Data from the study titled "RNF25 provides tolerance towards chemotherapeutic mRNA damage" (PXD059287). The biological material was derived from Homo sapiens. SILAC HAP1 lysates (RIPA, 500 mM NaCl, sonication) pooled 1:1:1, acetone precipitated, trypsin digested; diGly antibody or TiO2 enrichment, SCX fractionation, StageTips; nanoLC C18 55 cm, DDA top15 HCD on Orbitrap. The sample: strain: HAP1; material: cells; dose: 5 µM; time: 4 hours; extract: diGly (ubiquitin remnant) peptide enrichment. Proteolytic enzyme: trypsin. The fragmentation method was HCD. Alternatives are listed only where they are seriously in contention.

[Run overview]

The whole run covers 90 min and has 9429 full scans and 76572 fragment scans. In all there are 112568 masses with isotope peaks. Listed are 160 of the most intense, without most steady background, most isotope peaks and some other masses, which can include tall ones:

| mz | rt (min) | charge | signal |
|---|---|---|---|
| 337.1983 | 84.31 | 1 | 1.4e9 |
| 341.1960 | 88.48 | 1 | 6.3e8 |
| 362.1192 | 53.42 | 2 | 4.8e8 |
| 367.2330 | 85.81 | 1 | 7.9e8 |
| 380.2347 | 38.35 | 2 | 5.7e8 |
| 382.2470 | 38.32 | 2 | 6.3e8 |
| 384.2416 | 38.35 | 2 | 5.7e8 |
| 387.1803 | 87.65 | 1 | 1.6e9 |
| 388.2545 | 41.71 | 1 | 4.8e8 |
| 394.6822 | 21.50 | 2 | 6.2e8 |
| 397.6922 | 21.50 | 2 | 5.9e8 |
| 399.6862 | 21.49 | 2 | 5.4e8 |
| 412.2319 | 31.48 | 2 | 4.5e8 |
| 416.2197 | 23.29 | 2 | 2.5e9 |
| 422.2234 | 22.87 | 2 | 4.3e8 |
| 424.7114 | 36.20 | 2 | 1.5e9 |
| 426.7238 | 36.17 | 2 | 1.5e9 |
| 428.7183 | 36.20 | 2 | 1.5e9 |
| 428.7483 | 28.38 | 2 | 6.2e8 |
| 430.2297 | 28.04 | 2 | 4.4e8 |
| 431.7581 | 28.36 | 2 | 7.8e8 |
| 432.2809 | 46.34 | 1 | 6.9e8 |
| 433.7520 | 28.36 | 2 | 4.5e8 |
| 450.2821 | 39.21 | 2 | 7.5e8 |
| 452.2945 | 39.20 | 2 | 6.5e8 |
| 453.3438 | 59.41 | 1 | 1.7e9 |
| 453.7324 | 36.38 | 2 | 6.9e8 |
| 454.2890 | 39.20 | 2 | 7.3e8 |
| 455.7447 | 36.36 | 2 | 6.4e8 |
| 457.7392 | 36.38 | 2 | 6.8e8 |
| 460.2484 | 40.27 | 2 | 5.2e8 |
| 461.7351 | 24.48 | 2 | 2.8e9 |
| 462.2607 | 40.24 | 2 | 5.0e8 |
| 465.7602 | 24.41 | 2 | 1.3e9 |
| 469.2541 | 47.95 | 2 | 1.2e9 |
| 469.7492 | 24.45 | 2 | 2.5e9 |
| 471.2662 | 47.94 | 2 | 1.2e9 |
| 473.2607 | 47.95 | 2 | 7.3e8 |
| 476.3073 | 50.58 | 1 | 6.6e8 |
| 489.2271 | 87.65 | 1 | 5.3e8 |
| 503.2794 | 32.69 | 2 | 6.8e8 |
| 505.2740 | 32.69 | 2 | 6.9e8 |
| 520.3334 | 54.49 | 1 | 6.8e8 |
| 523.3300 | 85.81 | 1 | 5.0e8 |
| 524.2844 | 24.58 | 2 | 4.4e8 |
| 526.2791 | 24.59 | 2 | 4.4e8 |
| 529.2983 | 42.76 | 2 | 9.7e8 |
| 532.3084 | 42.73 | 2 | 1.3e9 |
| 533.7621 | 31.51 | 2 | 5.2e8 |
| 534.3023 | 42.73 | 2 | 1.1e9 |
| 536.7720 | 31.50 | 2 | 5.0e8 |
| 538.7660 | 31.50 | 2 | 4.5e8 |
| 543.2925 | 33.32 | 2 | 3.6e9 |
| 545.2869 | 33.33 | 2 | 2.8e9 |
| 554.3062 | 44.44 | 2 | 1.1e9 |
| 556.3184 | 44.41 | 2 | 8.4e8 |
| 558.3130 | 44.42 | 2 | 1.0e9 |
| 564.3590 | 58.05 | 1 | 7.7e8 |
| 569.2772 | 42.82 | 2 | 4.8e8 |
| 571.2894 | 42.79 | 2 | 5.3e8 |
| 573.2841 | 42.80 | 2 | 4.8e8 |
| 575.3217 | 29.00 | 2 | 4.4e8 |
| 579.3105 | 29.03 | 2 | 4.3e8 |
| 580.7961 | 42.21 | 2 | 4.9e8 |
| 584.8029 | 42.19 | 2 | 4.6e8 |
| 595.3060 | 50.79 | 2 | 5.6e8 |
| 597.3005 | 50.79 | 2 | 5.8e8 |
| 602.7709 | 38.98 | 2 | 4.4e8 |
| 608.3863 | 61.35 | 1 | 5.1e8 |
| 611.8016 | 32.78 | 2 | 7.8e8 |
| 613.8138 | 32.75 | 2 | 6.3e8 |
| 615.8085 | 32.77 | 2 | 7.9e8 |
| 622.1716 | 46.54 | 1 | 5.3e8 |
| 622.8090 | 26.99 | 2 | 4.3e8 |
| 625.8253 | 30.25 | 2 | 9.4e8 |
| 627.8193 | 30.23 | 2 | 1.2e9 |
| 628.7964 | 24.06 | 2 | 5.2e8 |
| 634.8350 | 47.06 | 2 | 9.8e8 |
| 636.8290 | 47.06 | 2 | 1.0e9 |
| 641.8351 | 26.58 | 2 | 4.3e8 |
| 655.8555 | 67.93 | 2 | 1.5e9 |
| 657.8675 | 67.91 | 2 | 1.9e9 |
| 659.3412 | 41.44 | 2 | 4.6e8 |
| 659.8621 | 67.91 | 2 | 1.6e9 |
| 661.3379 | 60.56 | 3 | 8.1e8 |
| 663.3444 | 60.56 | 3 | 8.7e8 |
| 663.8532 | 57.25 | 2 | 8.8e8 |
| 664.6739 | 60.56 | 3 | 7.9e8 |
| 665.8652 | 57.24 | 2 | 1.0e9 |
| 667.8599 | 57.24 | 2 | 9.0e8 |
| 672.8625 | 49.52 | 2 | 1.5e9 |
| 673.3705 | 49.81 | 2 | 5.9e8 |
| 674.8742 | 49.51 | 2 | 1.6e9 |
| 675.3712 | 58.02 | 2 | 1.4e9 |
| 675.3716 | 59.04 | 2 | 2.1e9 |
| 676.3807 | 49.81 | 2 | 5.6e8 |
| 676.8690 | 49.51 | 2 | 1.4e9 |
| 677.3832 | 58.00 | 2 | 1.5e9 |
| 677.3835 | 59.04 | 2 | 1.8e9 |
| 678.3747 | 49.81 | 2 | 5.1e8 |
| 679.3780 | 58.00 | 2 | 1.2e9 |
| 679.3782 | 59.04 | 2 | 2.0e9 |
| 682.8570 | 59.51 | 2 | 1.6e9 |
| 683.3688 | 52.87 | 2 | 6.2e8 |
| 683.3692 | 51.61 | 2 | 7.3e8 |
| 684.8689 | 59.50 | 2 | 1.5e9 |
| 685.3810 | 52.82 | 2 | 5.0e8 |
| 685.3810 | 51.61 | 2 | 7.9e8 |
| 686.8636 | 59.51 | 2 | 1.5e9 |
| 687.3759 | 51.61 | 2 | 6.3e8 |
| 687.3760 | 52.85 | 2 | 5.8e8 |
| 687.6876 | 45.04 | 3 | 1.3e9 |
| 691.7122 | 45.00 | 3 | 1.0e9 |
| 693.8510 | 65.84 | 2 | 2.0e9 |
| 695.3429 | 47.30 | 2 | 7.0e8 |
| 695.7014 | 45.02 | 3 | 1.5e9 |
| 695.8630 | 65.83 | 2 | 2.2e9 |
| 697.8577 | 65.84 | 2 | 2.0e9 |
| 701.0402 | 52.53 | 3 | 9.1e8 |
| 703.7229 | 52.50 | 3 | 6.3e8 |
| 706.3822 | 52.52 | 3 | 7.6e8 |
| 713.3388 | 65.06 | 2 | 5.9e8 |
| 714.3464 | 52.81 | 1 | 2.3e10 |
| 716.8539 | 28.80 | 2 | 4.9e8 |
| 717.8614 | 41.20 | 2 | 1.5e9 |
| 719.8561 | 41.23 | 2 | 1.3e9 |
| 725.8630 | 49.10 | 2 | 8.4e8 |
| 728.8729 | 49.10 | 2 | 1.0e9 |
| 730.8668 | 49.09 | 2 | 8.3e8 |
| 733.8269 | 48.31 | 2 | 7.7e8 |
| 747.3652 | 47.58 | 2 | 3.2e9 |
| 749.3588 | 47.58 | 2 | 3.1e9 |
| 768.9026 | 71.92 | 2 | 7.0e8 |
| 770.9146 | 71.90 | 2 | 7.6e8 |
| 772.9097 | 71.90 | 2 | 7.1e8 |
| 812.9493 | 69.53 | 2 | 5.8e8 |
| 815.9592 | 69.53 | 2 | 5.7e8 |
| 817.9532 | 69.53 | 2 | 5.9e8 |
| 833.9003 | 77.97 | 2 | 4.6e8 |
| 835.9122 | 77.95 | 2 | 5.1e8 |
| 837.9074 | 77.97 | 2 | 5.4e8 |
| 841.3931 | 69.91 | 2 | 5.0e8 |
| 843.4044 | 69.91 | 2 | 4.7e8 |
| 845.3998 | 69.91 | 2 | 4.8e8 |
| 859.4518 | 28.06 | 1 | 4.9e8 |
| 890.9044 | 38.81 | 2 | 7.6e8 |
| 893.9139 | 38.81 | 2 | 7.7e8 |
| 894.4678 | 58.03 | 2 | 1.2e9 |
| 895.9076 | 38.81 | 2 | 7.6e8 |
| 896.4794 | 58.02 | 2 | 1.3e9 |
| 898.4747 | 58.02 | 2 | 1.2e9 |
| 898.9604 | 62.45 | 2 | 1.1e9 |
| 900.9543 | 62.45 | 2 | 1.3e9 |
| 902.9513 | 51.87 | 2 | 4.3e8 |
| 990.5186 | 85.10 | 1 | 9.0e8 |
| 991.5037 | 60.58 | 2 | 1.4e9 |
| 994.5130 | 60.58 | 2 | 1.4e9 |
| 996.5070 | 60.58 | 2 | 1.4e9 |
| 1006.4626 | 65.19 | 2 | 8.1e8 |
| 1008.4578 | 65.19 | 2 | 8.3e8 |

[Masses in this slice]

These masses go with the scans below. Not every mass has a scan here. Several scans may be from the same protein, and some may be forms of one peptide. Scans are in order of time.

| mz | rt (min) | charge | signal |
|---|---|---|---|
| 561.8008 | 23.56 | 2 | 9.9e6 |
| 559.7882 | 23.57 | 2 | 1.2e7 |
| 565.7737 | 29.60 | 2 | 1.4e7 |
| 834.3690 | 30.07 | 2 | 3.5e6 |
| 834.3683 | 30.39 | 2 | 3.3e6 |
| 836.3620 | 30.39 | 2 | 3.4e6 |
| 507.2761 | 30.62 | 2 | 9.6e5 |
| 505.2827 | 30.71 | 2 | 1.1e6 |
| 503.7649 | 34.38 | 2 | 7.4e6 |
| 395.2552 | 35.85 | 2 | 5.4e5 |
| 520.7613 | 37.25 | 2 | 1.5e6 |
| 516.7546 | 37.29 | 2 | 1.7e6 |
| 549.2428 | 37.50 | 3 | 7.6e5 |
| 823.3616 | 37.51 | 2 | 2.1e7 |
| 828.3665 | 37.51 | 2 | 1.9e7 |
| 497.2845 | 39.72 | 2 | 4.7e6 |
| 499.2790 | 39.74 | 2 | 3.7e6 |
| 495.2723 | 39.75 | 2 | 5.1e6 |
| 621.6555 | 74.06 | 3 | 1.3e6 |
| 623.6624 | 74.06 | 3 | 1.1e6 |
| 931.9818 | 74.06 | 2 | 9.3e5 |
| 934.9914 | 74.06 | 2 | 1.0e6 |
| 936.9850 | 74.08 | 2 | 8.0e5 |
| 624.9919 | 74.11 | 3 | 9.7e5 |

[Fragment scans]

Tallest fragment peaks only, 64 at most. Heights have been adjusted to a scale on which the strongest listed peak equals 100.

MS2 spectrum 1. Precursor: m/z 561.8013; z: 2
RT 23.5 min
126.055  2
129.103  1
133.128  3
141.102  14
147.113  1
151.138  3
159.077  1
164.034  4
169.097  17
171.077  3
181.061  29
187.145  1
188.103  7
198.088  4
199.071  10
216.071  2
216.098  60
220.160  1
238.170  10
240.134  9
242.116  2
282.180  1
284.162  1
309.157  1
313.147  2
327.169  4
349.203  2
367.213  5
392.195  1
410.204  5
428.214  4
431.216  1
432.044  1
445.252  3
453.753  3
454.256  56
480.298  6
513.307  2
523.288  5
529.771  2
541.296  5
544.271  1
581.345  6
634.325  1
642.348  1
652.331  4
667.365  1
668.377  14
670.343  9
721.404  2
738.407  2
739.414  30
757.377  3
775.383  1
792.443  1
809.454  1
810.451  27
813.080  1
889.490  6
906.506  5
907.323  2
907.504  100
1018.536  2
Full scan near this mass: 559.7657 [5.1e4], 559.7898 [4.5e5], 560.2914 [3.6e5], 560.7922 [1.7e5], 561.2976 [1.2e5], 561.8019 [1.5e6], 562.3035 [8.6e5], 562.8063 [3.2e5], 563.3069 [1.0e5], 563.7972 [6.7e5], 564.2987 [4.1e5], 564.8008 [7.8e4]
Shortlist:
  SQPAASTLESK(+4.03) | 0.99
From: Proliferation marker protein Ki-67 (MKI67, P46013)
Fragment ions:
y9: 907.504
b2: 216.098
y9^2: 454.256
y7: 739.414
y8: 810.451
internal-PA: 169.097
y6: 668.377
internal-PA-28: 141.102
y2: 238.170
b2-17: 199.071
internal-PAA: 240.134
a2: 188.103
y4: 480.298
y9-18: 889.490
y5: 581.345
internal-PAASTL: 541.296
y3: 367.213
internal-PAAS: 327.169
b2-18: 198.088
internal-PAAST: 428.214
y1-18: 133.128
y1: 151.138
y9-18^2: 445.252
y10-17: 1018.536
y3-18: 349.203
y7-18: 721.404
y2-18: 220.160
internal-STLE: 431.216
internal-AS: 159.077
y8-18: 792.443

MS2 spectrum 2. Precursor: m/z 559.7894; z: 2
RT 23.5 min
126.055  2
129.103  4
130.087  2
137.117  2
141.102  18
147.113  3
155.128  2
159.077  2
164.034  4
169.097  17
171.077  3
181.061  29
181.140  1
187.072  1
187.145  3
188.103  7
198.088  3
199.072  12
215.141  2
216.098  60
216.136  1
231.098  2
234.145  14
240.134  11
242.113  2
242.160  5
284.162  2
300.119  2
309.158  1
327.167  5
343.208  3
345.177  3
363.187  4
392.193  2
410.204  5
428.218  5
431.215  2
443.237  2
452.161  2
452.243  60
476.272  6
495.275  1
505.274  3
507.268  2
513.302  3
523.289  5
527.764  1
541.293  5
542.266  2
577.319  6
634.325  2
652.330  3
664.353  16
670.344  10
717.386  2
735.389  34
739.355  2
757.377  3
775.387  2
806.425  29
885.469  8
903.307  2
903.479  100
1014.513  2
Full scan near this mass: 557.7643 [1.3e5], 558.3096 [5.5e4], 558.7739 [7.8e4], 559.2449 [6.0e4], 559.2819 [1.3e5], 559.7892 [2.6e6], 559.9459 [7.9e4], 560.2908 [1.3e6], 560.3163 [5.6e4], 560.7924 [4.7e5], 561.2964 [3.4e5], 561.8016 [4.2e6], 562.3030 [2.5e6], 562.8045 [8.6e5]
Compared with scan 1, this peptide measures about 4.02 Da lighter. The peaks in common include scan 1's b2. Shifted by that mass: that scan's y1 to 147.113, y2 to 234.145, y3 to 363.187, y4 to 476.272, y5 to 577.319.
Shortlist:
  SQPAASTLESK | 0.99
From: Proliferation marker protein Ki-67 (MKI67, P46013)
Fragment ions:
y9: 903.479
y9^2: 452.243
b2: 216.098
y7: 735.389
y8: 806.425
internal-PA-28: 141.102
internal-PA: 169.097
y6: 664.353
y2: 234.145
b2-17: 199.072
internal-PAA: 240.134
y9-18: 885.469
a2: 188.103
y5: 577.319
y4: 476.272
internal-PAAS: 327.167
y3: 363.187
y1-18: 129.103
y1: 147.113
b2-18: 198.088
internal-TL-28: 187.145
y3-18: 345.177
y9-18^2: 443.237
y10-17: 1014.513
y1-17: 130.087
internal-STLE: 431.215
y10-18^2: 507.268
internal-AS: 159.077
internal-TL: 215.141
y2-18: 216.136

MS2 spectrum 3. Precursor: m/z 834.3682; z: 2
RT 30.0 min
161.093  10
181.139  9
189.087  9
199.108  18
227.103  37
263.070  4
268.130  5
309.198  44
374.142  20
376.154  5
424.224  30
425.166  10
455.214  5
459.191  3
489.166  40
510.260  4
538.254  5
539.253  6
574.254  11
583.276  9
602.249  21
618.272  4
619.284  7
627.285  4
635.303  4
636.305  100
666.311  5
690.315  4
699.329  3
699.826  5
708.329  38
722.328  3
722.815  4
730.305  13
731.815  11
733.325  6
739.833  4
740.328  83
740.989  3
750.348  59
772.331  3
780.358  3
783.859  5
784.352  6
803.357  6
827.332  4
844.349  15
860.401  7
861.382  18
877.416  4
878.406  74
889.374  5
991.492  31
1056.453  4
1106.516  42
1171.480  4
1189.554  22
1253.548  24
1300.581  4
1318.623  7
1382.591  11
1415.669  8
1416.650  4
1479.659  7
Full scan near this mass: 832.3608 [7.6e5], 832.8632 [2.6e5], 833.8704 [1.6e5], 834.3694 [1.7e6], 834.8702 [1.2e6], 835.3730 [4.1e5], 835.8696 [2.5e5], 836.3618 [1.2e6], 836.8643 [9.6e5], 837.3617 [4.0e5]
Shortlist:
  TSPEM(+15.99)DIQNPDDGAR(+6.02) | 0.99
From: Proliferation marker protein Ki-67 (MKI67, P46013)
Fragment ions:
y6: 636.305
y13^2: 740.328
y8: 878.406
y7: 750.348
y3: 309.198
y10: 1106.516
internal-PEM(+15.99)D: 489.166
y13-64^2: 708.329
internal-PE: 227.103
y9: 991.492
y4: 424.224
y11: 1253.548
y11-64: 1189.554
internal-PEM(+15.99)DI: 602.249
internal-PE-28: 199.108
y8-17: 861.382
internal-PEM(+15.99)DIQ: 730.305
y13-17^2: 731.815
y12: 1382.591
a2: 161.093
y1: 181.139
b2: 189.087
y13: 1479.659
y6-17: 619.284
y8-18: 860.401
y7-17: 733.325
y5: 539.253
internal-M(+15.99)DI: 376.154
b3-18: 268.130
y11^2: 627.285
internal-M(+15.99)D: 263.070
y11-18^2: 618.272

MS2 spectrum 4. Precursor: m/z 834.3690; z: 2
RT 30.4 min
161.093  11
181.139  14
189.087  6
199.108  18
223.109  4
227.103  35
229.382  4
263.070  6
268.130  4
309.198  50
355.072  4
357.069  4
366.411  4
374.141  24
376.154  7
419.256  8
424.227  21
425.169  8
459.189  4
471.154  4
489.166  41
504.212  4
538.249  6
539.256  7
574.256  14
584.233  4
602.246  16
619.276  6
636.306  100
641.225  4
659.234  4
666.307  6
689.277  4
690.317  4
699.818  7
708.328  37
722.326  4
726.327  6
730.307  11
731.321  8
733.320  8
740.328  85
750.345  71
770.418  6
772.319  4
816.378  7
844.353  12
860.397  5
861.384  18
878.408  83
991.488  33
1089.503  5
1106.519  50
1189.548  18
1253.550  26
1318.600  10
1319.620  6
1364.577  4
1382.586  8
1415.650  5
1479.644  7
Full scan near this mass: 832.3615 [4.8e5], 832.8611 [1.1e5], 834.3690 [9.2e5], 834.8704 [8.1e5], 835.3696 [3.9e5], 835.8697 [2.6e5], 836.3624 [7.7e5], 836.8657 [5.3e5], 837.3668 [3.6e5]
The same precursor as scan 3 and at about the same time. Recurring here: that scan's y7, y8, y9, y10, y11, y12, y13 and y13^2.
Shortlist:
  TSPEM(+15.99)DIQNPDDGAR(+6.02) | 0.99
From: Proliferation marker protein Ki-67 (MKI67, P46013)
Fragment ions:
y6: 636.306
y13^2: 740.328
y8: 878.408
y7: 750.345
y3: 309.198
y10: 1106.519
internal-PEM(+15.99)D: 489.166
y13-64^2: 708.328
internal-PE: 227.103
y9: 991.488
y11: 1253.550
internal-PEM(+15.99): 374.141
y4: 424.227
y11-64: 1189.548
y8-17: 861.384
internal-PE-28: 199.108
internal-PEM(+15.99)DI: 602.246
y1: 181.139
a2: 161.093
internal-PEM(+15.99)DIQ: 730.307
y12-64: 1318.600
y12: 1382.586
y7-17: 733.320
y13-18^2: 731.321
y5: 539.256
y13: 1479.644
internal-M(+15.99)DI: 376.154
b7-64: 726.327
b2: 189.087
internal-M(+15.99)D: 263.070
y6-17: 619.276
y13-64: 1415.650
y10-17: 1089.503
y8-18: 860.397
y12-18: 1364.577
b7-18: 772.319
b6-18: 659.234
internal-M(+15.99)DIQ: 504.212
b3-18: 268.130

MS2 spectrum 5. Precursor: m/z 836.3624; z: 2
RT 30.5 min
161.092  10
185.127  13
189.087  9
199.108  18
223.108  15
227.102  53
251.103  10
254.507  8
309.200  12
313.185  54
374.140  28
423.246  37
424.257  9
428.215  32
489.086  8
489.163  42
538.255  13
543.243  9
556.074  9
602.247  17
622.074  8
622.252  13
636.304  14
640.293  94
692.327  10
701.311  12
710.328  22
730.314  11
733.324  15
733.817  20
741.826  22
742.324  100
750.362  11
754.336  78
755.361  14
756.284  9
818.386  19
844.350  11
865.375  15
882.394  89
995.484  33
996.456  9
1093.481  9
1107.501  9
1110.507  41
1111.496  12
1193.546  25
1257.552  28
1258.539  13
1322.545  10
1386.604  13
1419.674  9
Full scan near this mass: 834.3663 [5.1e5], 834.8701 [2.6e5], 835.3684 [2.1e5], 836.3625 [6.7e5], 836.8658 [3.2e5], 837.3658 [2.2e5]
Relative to scan 4, this peptide measures about 3.99 Da heavier. Shared peaks include scan 4's b2. Shifted by that mass: scan 4's y1 to 185.127, y3 to 313.185, y4 to 428.215, y5 to 543.243, y6 to 640.293.
Shortlist:
  TSPEM(+15.99)DIQNPDDGAR(+10.01) | 0.99
From: Proliferation marker protein Ki-67 (MKI67, P46013)
Fragment ions:
y13^2: 742.324
y6: 640.293
y8: 882.394
y7: 754.336
y3: 313.185
internal-PE: 227.102
internal-PEM(+15.99)D: 489.163
y10: 1110.507
y9: 995.484
y4: 428.215
y11: 1257.552
internal-PEM(+15.99): 374.140
y11-64: 1193.546
y13-64^2: 710.328
y13-17^2: 733.817
internal-PE-28: 199.108
internal-PEM(+15.99)DI: 602.247
y8-17: 865.375
y13-18^2: 733.324
y1: 185.127
y12: 1386.604
internal-PEM(+15.99)DIQ: 730.314
a2: 161.092
y10-17: 1093.481
b2: 189.087
y5: 543.243

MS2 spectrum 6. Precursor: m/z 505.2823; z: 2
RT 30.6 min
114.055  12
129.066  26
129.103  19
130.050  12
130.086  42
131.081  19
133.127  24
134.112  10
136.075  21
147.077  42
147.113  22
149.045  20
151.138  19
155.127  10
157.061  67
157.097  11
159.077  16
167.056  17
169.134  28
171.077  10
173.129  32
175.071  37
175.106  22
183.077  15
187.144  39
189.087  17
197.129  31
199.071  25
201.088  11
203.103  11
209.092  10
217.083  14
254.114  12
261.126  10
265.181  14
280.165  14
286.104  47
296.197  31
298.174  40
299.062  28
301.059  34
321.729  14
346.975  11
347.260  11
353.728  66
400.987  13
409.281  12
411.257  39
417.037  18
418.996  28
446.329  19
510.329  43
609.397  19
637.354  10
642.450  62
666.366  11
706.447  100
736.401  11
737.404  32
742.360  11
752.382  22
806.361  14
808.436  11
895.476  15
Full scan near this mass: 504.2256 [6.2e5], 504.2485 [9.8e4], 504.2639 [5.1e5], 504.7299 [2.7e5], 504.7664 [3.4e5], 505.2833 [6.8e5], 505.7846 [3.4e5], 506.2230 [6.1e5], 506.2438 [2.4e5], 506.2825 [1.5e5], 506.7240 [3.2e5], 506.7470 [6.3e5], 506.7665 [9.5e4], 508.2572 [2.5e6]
Shortlist:
  SSEPVVIM(+15.99)K(+4.03) | 0.99
From: Proliferation marker protein Ki-67 (MKI67, P46013)
Fragment ions:
y6: 706.447
b2-18: 157.061
y6^2: 353.728
y6-64: 642.450
b3-18: 286.104
y4: 510.329
a2: 147.077
y2: 298.174
y3: 411.257
b2: 175.071
internal-PVV: 296.197
y1-18: 133.127
y4-64: 446.329
y5: 609.397
y1: 151.138
y6-64^2: 321.729
y2-18: 280.165
internal-PVVI: 409.281
y3-64: 347.260
y1-17: 134.112

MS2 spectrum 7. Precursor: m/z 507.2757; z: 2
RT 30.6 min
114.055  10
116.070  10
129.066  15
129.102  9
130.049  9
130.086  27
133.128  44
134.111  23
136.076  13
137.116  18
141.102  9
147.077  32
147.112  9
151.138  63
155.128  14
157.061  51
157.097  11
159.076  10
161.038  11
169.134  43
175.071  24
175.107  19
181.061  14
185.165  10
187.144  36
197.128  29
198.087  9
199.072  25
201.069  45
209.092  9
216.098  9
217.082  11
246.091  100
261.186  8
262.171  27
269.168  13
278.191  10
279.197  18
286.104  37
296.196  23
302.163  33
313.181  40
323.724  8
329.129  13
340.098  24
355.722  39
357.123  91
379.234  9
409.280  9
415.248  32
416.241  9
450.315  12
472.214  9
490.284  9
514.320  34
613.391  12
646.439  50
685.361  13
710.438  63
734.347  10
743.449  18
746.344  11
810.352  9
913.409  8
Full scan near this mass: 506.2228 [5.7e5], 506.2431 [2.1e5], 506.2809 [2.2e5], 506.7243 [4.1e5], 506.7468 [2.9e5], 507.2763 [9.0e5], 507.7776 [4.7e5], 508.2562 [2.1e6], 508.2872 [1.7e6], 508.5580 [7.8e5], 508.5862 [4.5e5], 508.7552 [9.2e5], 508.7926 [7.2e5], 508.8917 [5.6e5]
Compared with scan 6, this peptide measures about 3.99 Da heavier. Shared peaks include that scan's b2. Shifted by that mass: that scan's y1 to 155.128, y2 to 302.163, y3 to 415.248, y4 to 514.320, y5 to 613.391.
Shortlist:
  SSEPVVIM(+15.99)K(+8.01) | 0.99
From: Proliferation marker protein Ki-67 (MKI67, P46013)
Fragment ions:
y6: 710.438
b2-18: 157.061
y6-64: 646.439
y6^2: 355.722
b3-18: 286.104
y4: 514.320
y2: 302.163
y3: 415.248
a2: 147.077
b2: 175.071
internal-PVV: 296.196
y1-18: 137.116
y1: 155.128
y5: 613.391
y4-64: 450.315
internal-PVVI: 409.280
y6-64^2: 323.724

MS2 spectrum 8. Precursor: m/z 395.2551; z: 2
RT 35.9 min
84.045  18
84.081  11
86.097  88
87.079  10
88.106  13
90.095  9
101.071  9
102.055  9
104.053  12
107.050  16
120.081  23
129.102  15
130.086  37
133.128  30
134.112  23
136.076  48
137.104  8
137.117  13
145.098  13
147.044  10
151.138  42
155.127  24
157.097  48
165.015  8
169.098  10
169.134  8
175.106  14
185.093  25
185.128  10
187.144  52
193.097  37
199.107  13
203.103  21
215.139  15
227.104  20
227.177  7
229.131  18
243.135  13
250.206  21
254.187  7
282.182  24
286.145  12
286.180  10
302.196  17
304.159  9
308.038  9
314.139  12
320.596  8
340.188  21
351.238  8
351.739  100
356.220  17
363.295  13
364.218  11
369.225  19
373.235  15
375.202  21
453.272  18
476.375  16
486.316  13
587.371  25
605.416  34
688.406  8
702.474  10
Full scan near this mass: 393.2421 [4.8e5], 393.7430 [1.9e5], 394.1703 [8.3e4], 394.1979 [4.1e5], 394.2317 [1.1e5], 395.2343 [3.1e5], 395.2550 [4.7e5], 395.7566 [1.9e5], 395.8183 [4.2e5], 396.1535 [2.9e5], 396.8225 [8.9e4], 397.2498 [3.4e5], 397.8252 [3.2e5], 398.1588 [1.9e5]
Shortlist:
  SPEILVK(+4.03) | 0.99
From: Serine/threonine-protein phosphatase 1 regulatory subunit 10 (PPP1R10, Q96QC0)
Fragment ions:
y6^2: 351.739
immonium L/I: 86.097
a2: 157.097
y1: 151.138
y5: 605.416
y1-18: 133.128
b2: 185.093
y1-17: 134.112
internal-PEI: 340.188
y2: 250.206
immonium E-18: 84.045
internal-PEIL: 453.272
internal-EIL: 356.220
y4: 476.375
y3: 363.295
a3: 286.145
b3: 314.139
y6: 702.474
immonium E: 102.055

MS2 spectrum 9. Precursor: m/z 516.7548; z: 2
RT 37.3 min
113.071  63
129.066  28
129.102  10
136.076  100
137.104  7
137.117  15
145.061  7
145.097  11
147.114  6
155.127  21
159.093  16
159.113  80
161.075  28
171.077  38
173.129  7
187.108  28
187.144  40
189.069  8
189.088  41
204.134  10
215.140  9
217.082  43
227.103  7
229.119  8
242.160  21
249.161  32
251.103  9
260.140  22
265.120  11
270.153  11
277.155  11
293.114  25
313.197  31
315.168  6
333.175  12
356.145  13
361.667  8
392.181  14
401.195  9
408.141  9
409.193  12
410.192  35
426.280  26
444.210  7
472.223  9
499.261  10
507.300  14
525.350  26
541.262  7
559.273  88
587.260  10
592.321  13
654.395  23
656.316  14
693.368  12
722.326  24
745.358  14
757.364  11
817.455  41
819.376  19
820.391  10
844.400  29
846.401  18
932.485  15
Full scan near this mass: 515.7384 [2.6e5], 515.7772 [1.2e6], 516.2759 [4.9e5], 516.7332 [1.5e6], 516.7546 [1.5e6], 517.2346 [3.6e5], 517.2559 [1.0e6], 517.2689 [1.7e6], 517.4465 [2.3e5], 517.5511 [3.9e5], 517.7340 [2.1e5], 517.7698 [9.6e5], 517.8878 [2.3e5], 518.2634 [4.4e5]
Shortlist:
  SVTWPEEGK | 0.99
From: Serine/threonine-protein phosphatase 1 regulatory subunit 10 (PPP1R10, Q96QC0)
Fragment ions:
y5: 559.273
a2: 159.113
b2: 187.108
y7: 846.401
immonium W: 159.093
y6: 745.358
internal-PEE: 356.145
y3: 333.175
y1-18: 129.102
y2: 204.134
y5-18: 541.262
y4-18: 444.210
y1: 147.114
y3-18: 315.168

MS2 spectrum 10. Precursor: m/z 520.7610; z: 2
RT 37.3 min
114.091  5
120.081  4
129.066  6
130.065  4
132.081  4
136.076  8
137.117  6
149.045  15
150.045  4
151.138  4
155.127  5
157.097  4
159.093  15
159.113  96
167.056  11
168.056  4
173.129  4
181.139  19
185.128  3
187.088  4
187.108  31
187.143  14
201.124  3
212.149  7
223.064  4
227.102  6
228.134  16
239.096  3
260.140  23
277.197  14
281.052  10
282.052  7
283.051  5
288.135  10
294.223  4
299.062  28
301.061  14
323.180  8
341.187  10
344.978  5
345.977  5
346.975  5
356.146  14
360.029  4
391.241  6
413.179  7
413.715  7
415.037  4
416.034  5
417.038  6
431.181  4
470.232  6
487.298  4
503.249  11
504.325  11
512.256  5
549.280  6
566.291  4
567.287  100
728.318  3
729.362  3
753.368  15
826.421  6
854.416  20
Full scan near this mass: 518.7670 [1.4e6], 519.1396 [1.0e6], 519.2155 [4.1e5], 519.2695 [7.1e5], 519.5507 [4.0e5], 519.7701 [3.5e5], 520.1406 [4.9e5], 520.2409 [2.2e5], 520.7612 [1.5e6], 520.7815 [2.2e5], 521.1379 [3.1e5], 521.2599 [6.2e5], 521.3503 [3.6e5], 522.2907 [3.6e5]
Against scan 9, the neutral mass is about 8.01 Da heavier. The peaks in common include scan 9's b2. Moved by the same mass: scan 9's y1 to 155.127, y2 to 212.149, y5 to 567.287, y6 to 753.368, y7 to 854.416.
Shortlist:
  SVTWPEEGK(+8.01) | 0.99
From: Serine/threonine-protein phosphatase 1 regulatory subunit 10 (PPP1R10, Q96QC0)
Fragment ions:
y5: 567.287
a2: 159.113
b2: 187.108
internal-TW-28: 260.140
y7: 854.416
y6: 753.368
immonium W: 159.093
internal-PEE: 356.146
internal-TW: 288.135
y3-18: 323.180
internal-WPE: 413.179
y2: 212.149
y1-18: 137.117
internal-PE: 227.102
y5-18: 549.280
y4: 470.232
y1: 155.127
internal-VT-28: 173.129
internal-VT: 201.124

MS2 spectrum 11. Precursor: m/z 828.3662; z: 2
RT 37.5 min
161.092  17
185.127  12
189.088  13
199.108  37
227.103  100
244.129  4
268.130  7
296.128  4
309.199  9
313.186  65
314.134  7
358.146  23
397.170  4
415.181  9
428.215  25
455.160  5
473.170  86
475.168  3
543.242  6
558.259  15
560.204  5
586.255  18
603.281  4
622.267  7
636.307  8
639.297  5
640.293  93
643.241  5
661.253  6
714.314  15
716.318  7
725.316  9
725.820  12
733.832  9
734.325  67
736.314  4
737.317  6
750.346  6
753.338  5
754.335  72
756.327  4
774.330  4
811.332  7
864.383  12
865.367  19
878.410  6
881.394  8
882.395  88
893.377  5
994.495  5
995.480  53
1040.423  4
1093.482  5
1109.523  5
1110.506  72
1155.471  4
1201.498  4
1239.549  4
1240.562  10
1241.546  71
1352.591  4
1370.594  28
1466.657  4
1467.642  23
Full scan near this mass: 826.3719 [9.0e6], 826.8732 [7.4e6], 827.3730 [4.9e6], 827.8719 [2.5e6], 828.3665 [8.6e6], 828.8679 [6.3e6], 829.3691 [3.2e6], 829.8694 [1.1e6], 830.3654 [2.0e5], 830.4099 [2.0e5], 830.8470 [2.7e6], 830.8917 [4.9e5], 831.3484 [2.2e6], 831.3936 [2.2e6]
Against scan 5, this peptide measures about 15.99 Da lighter. Recurring here: that scan's y3, y4, y5, y6, y7, y8, y9 and y10. Moved by the same mass, divided by the ion's charge: scan 5's y11 to 1241.546, y12 to 1370.594, y13^2 to 734.325.
Shortlist:
  TSPEMDIQNPDDGAR(+10.01) | 0.99
From: Proliferation marker protein Ki-67 (MKI67, P46013)
Fragment ions:
internal-PE: 227.103
y6: 640.293
y8: 882.395
internal-PEMD: 473.170
y10: 1110.506
y7: 754.335
y11: 1241.546
y13^2: 734.325
y3: 313.186
y9: 995.480
internal-PE-28: 199.108
y12: 1370.594
y4: 428.215
internal-PEM: 358.146
y13: 1467.642
y8-17: 865.367
internal-PEMDI: 586.255
a2: 161.092
internal-PEMDIQ: 714.314
b2: 189.088
y1: 185.127
y13-18^2 13C: 725.820
y8-18: 864.383
b4: 415.181
y13-18^2: 725.316
internal-SPE: 314.134
b3-18: 268.130
y5: 543.242
b6: 661.253
b6-18: 643.241
y10-17: 1093.482
b7-18: 756.327
b7: 774.330
y12-18: 1352.591
b4-18: 397.170

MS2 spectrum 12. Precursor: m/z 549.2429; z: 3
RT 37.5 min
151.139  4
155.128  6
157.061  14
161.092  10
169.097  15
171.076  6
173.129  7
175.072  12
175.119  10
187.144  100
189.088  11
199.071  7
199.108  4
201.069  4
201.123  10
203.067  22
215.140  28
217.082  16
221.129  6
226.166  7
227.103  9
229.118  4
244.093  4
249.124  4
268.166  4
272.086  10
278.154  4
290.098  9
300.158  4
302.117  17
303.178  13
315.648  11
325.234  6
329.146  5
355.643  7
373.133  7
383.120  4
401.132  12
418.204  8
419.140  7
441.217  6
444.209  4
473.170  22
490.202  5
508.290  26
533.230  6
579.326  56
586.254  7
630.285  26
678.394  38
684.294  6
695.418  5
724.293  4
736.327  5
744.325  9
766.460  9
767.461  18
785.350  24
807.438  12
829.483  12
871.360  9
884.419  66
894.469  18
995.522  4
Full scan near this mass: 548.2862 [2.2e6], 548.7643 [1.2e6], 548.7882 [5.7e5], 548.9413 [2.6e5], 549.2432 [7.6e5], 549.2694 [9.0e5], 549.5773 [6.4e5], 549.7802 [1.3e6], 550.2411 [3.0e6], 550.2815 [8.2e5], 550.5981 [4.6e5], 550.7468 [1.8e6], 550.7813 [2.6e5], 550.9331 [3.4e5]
Relative to scan 11, this peptide measures about 10.01 Da lighter. Shared peaks include scan 11's b2. Moved by the same mass: that scan's y1 to 175.119, y3 to 303.178, y4 to 418.204, y5 to 533.230, y6 to 630.285.
Shortlist:
  TSPEMDIQNPDDGAR | 0.90
From: Proliferation marker protein Ki-67 (MKI67, P46013)
Fragment ions:
y6: 630.285
y3: 303.178
y6^2: 315.648
b2: 189.088
a2: 161.092
y1: 175.119
y7: 744.325
y4: 418.204
y5: 533.230
b2-18: 171.076
Probable co-eluting peptide: SDSEVAGYIR, 2+, precursor 548.77. Ions: b2 203.067, b3 290.098, b4 419.140, y4 508.290, y5 579.326, y6 678.394, y7 807.438, y8 894.469

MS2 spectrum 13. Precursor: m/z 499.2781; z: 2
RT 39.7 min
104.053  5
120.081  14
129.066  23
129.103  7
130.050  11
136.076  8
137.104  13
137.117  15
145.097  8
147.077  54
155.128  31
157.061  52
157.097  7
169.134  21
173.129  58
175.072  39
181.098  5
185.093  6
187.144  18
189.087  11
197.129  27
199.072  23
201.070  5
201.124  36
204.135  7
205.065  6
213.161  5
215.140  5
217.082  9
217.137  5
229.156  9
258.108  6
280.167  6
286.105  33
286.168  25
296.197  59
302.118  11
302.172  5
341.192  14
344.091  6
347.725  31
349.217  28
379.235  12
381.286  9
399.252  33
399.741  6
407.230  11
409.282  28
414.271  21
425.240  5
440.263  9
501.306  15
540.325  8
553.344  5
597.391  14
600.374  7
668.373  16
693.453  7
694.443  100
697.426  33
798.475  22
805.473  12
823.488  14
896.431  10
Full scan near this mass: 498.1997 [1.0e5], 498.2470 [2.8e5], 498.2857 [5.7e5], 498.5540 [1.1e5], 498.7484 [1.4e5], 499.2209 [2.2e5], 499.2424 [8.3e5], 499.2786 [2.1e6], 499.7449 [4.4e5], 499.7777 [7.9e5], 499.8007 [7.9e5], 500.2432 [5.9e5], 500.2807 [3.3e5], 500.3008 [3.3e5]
Compared with scan 7, this peptide measures about 16.00 Da lighter. Recurring here: that scan's b2 and y1. Moved by the same mass, divided by the ion's charge: scan 7's y2 to 286.168, y3 to 399.252, y5 to 597.391, y6 to 694.443, y6^2 to 347.725.
Shortlist:
  SSEPVVIMK(+8.01) | 0.99
From: Proliferation marker protein Ki-67 (MKI67, P46013)
Fragment ions:
y6: 694.443
internal-PVV: 296.197
a2: 147.077
b2-18: 157.061
b2: 175.072
y3: 399.252
b3-18: 286.105
y6^2: 347.725
y1: 155.128
internal-PVVI: 409.282
y2: 286.168
y1-18: 137.117
y5: 597.391
y7: 823.488
y7-18: 805.473
internal-PVVIM: 540.325
internal-EPVV: 425.240
immonium M: 104.053

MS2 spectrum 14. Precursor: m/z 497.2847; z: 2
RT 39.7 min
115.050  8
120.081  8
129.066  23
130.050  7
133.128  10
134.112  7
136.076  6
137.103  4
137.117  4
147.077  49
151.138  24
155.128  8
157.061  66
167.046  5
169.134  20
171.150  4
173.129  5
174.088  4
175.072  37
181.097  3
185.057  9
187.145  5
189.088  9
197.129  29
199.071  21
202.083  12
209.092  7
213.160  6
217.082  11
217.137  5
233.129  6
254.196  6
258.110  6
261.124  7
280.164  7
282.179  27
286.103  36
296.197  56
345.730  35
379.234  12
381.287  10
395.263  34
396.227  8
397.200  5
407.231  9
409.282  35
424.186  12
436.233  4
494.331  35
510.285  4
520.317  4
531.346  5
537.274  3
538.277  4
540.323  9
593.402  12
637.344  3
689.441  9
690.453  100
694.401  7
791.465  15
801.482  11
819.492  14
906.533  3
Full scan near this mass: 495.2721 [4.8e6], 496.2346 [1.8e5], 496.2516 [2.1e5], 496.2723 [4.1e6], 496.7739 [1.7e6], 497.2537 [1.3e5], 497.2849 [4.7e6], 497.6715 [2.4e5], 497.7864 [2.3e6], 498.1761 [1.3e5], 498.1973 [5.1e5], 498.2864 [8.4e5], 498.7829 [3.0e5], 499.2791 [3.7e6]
Relative to scan 6, the neutral mass is about 16.00 Da lighter. Shared peaks include scan 6's b2 and y1. Moved by the same mass: that scan's y2 to 282.179, y3 to 395.263, y4 to 494.331, y5 to 593.402, y6 to 690.453.
Shortlist:
  SSEPVVIMK(+4.03) | 0.99
From: Proliferation marker protein Ki-67 (MKI67, P46013)
Fragment ions:
y6: 690.453
b2-18: 157.061
internal-PVV: 296.197
a2: 147.077
b2: 175.072
b3-18: 286.103
y6^2: 345.730
y4: 494.331
internal-PVVI: 409.282
y3: 395.263
internal-PV: 197.129
y2: 282.179
y1: 151.138
internal-SE-18: 199.071
internal-PV-28: 169.134
y7: 819.492
y5: 593.402
y7-18: 801.482
internal-SE: 217.082
y1-18: 133.128
internal-SE-28: 189.088
internal-PVVIM: 540.323
y1-17: 134.112
internal-VI: 213.160
y8: 906.533

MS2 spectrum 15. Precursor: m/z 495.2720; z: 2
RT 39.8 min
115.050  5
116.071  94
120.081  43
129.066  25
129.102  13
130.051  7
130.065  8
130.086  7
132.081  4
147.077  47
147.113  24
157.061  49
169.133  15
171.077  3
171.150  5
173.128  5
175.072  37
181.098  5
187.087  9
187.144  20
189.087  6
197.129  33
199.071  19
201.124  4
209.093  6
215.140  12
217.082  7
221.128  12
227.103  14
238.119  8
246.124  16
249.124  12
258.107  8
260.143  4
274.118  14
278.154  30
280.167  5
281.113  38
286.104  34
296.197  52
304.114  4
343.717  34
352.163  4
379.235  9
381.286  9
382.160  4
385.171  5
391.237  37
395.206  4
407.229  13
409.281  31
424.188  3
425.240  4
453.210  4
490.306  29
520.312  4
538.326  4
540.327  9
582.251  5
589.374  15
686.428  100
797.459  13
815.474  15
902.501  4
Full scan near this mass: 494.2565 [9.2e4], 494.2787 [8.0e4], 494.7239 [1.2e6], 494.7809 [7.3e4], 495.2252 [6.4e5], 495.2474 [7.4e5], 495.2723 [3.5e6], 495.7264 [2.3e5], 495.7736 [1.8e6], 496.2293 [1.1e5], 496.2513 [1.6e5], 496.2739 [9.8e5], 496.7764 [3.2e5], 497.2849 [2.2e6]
Compared with scan 14, this peptide measures about 4.03 Da lighter. The peaks in common include scan 14's b2. Shifted by that mass: scan 14's y1 to 147.113, y2 to 278.154, y3 to 391.237, y4 to 490.306, y5 to 589.374.
Shortlist:
  SSEPVVIMK | 0.99
From: Proliferation marker protein Ki-67 (MKI67, P46013)
Fragment ions:
y6: 686.428
internal-PVV: 296.197
b2-18: 157.061
a2: 147.077
y3: 391.237
b2: 175.072
y6^2: 343.717
b3-18: 286.104
internal-PV: 197.129
internal-PVVI: 409.281
y2: 278.154
y4: 490.306
y1: 147.113
internal-SE-18: 199.071
y5: 589.374
internal-PV-28: 169.133
y7: 815.474
internal-EP: 227.103
y1-18: 129.102
y7-18: 797.459
y1-17: 130.086
internal-SE: 217.082
internal-SE-28: 189.087
internal-EP-18: 209.093
internal-EPVV: 425.240
y2-18: 260.143
y8: 902.501
b3: 304.114

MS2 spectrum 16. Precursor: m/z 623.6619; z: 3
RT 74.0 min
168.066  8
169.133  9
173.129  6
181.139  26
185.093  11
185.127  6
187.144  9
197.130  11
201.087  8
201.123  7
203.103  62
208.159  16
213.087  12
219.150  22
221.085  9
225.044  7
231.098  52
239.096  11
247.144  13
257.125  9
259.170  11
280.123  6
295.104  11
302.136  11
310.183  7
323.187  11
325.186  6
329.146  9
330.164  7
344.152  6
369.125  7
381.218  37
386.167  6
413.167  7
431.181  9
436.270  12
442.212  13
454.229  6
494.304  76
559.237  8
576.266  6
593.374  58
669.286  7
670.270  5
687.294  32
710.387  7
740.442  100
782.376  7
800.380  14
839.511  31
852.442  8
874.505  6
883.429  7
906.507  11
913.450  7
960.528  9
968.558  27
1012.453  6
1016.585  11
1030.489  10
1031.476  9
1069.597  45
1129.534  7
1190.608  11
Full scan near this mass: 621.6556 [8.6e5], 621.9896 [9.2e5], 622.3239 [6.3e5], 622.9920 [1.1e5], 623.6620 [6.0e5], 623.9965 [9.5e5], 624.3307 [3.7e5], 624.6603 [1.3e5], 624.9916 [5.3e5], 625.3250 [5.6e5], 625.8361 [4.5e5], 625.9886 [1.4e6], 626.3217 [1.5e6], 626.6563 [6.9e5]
Shortlist:
  TEAEQQITEVFVLAER(+6.02) | 0.99
From: Proliferation marker protein Ki-67 (MKI67, P46013)
Fragment ions:
y6: 740.442
y4: 494.304
a2: 203.103
y5: 593.374
b2: 231.098
y9: 1069.597
y3: 381.218
b6: 687.294
y7: 839.511
y8: 968.558
y1: 181.139
internal-VF-28: 219.150
b7: 800.380
internal-VF: 247.144
b2-18: 213.087
b3: 302.136
b4: 431.181
internal-QQ: 257.125
internal-AEQ: 329.146
internal-EA: 201.087
b5: 559.237
internal-TEV: 330.164
b8-18: 883.429
b4-18: 413.167
y2: 310.183
b6-18: 669.286
b10: 1129.534
b7-18: 782.376
b9-18: 1012.453
internal-EQQ: 386.167
b6-17: 670.270

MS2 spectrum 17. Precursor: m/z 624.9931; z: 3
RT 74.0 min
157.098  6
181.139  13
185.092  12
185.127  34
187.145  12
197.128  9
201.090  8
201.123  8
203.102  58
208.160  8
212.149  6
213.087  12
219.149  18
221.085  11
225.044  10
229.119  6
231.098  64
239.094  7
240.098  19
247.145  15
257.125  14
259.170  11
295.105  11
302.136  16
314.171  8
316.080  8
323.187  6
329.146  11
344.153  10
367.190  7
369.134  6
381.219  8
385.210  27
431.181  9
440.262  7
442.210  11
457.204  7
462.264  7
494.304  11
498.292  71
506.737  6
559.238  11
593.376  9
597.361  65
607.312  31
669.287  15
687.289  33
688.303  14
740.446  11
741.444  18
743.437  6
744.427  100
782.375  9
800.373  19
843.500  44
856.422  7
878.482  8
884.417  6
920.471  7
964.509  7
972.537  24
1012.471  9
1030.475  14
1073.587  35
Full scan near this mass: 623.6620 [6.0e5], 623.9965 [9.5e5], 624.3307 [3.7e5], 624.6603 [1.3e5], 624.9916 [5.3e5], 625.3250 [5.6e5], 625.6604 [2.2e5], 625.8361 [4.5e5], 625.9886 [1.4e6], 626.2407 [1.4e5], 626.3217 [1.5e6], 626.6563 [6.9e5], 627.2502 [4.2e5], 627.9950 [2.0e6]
Compared with scan 16, this peptide measures about 3.99 Da heavier. Recurring here: scan 16's b2, b3, b4, b5, b6 and b7. Shifted by that mass: that scan's y1 to 185.127, y2 to 314.171, y3 to 385.210, y4 to 498.292, y5 to 597.361.
Shortlist:
  TEAEQQITEVFVLAER(+10.01) | 0.99
From: Proliferation marker protein Ki-67 (MKI67, P46013)
Fragment ions:
y6: 744.427
y4: 498.292
y5: 597.361
b2: 231.098
a2: 203.102
y7: 843.500
y9: 1073.587
y1: 185.127
b6: 687.289
y3: 385.210
y8: 972.537
b7: 800.373
internal-VF-28: 219.149
b3: 302.136
internal-VF: 247.145
b6-18: 669.287
b9: 1030.475
internal-QQ: 257.125
b2-18: 213.087
b5: 559.238
internal-AEQ: 329.146
b9-18: 1012.471
b4: 431.181
b7-18: 782.375
internal-EA: 201.090
internal-EV-28: 201.123
y2: 314.171
internal-AEQQ: 457.204
internal-EV: 229.119

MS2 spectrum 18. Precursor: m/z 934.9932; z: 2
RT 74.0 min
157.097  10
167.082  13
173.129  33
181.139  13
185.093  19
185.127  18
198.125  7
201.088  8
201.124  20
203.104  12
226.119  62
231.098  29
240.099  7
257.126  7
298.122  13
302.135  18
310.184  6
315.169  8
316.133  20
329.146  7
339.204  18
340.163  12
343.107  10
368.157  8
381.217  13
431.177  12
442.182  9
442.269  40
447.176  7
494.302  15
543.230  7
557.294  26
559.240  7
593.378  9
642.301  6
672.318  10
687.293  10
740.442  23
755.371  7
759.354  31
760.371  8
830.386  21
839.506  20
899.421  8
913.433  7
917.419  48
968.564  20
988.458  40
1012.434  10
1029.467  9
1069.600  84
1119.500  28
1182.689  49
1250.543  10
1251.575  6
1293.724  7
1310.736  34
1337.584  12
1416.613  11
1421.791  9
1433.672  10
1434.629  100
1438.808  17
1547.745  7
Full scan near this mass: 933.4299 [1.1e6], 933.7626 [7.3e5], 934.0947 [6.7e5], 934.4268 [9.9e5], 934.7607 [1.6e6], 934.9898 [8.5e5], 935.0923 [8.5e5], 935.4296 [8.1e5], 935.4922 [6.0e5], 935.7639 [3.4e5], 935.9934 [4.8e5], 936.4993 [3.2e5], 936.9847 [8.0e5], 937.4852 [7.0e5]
Same neutral mass as scan 16, in a different charge state and at about the same time. Shared peaks include that scan's y2, y3, y4, y5, y6, y7, y8 and y9.
Shortlist:
  TEAEQQITEVFVLAER(+6.02) | 0.99
From: Proliferation marker protein Ki-67 (MKI67, P46013)
Fragment ions:
y9: 1069.600
y10: 1182.689
y11: 1310.736
b2: 231.098
y6: 740.442
y8: 968.564
y7: 839.506
b3: 302.135
y12: 1438.808
y4: 494.302
y3: 381.217
y1: 181.139
b4: 431.177
a2: 203.104
b6: 687.293
y5: 593.378
y12-17: 1421.791
internal-AEQ: 329.146
y11-17: 1293.724
b5: 559.240
y2: 310.184

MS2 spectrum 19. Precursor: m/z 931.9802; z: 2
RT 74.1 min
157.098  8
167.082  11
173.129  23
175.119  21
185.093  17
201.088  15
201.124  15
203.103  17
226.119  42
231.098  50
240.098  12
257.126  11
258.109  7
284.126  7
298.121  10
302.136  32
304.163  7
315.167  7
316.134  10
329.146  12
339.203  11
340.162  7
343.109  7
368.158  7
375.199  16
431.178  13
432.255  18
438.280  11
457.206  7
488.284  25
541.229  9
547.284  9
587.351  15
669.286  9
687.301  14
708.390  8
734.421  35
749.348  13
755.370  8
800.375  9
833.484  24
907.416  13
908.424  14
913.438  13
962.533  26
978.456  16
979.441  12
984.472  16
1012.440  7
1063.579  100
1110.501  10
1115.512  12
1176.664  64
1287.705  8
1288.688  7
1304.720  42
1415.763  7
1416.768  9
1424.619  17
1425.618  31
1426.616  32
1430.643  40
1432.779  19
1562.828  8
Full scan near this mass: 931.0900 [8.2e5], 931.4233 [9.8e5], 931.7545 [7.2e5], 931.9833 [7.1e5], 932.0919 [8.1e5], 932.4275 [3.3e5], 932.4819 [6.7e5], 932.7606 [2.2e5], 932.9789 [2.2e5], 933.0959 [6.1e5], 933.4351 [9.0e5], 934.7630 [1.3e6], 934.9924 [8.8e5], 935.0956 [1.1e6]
Against scan 16, this peptide measures about 6.02 Da lighter. The peaks in common include that scan's b2, b3, b4, b6 and b7. Shifted by that mass: scan 16's y1 to 175.119, y2 to 304.163, y3 to 375.199, y4 to 488.284, y5 to 587.351.
Shortlist:
  TEAEQQITEVFVLAER | 0.99
From: Proliferation marker protein Ki-67 (MKI67, P46013)
Fragment ions:
y9: 1063.579
y10: 1176.664
b2: 231.098
y11: 1304.720
y6: 734.421
b3: 302.136
y8: 962.533
y4: 488.284
y7: 833.484
y1: 175.119
y12: 1432.779
a2: 203.103
y3: 375.199
y5: 587.351
internal-EA: 201.088
b6: 687.301
b4: 431.178
internal-EQ-18: 240.098
internal-AEQ: 329.146
internal-QQ: 257.126
b6-18: 669.286
b5-18: 541.229
y12-17 13C: 1416.768
b7: 800.375
y11-17: 1287.705
y12-17: 1415.763
y2: 304.163
internal-AEQQ: 457.206
internal-EQ: 258.109
b3-18: 284.126

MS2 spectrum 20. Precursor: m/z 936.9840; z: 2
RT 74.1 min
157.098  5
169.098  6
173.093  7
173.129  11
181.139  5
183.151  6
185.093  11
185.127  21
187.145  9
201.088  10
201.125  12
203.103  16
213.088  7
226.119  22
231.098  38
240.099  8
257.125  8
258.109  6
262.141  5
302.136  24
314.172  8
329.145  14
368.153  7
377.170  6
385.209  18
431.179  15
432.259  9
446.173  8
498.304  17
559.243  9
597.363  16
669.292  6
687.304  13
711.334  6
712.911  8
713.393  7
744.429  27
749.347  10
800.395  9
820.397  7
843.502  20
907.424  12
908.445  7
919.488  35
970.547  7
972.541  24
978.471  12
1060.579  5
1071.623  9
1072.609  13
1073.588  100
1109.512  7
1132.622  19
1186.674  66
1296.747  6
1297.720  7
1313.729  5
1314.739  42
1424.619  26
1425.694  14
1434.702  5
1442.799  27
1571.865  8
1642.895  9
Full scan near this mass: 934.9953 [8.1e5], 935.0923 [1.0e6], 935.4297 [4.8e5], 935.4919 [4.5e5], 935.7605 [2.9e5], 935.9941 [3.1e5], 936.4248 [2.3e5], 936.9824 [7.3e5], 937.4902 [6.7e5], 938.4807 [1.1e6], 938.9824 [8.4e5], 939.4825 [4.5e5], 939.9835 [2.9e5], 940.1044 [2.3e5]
Same neutral mass as scan 17, at another charge and at about the same time. The peaks in common include that scan's y1, y2, y3, y5, y6, y7, y8 and y9.
Shortlist:
  TEAEQQITEVFVLAER(+10.01) | 0.99
From: Proliferation marker protein Ki-67 (MKI67, P46013)
Fragment ions:
y9: 1073.588
y10: 1186.674
y11: 1314.739
b2: 231.098
y6: 744.429
y12: 1442.799
y8: 972.541
b3: 302.136
y1: 185.127
y7: 843.502
y3: 385.209
a2: 203.103
y5: 597.363
b4: 431.179
internal-AEQ: 329.145
b6: 687.304
internal-EA: 201.088
b5: 559.243
y14: 1642.895
internal-EQ-18: 240.099
internal-QQ: 257.125
y2: 314.172
internal-EA-28: 173.093
y12-17^2: 713.393
y11-17: 1297.720
b2-18: 213.088
b6-18: 669.292
internal-EQ: 258.109

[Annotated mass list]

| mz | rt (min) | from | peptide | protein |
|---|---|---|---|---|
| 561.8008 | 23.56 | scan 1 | SQPAASTLESK(+4.03) | MKI67 |
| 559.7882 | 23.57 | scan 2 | SQPAASTLESK | MKI67 |
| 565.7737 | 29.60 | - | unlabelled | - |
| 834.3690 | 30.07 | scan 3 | TSPEM(+15.99)DIQNPDDGAR(+6.02) | MKI67 |
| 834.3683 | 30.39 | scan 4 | TSPEM(+15.99)DIQNPDDGAR(+6.02) | MKI67 |
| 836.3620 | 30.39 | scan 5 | TSPEM(+15.99)DIQNPDDGAR(+10.01) | MKI67 |
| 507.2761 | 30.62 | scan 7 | SSEPVVIM(+15.99)K(+8.01) | MKI67 |
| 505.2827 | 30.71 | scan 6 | SSEPVVIM(+15.99)K(+4.03) | MKI67 |
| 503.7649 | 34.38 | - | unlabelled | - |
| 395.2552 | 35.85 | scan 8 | SPEILVK(+4.03) | PPP1R10 |
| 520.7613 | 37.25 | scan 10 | SVTWPEEGK(+8.01) | PPP1R10 |
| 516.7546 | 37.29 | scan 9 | SVTWPEEGK | PPP1R10 |
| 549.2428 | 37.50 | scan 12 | TSPEMDIQNPDDGAR | MKI67 |
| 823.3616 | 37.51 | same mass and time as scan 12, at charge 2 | TSPEMDIQNPDDGAR | MKI67 |
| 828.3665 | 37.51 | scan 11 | TSPEMDIQNPDDGAR(+10.01) | MKI67 |
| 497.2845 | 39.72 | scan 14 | SSEPVVIMK(+4.03) | MKI67 |
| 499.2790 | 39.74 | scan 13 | SSEPVVIMK(+8.01) | MKI67 |
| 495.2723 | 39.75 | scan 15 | SSEPVVIMK | MKI67 |
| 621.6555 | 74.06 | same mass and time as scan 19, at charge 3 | TEAEQQITEVFVLAER | MKI67 |
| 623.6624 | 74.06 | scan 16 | TEAEQQITEVFVLAER(+6.02) | MKI67 |
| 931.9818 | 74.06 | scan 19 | TEAEQQITEVFVLAER | MKI67 |
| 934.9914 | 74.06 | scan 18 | TEAEQQITEVFVLAER(+6.02) | MKI67 |
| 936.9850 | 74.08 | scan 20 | TEAEQQITEVFVLAER(+10.01) | MKI67 |
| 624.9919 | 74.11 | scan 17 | TEAEQQITEVFVLAER(+10.01) | MKI67 |

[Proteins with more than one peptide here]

- Scans 1, 2, 3, 4, 5, 6, 7, 11, 12, 13, 14, 15, 16, 17, 18, 19 and 20: 4 peptides of Proliferation marker protein Ki-67 (MKI67, P46013). These scans cover residues 3041-3049, 3099-3114, 3127-3141 and 3207-3217 of its 3256 residues.
- Scans 8, 9 and 10: 2 peptides of Serine/threonine-protein phosphatase 1 regulatory subunit 10 (PPP1R10, Q96QC0). These scans cover residues 59-65 and 398-406 of its 940 residues.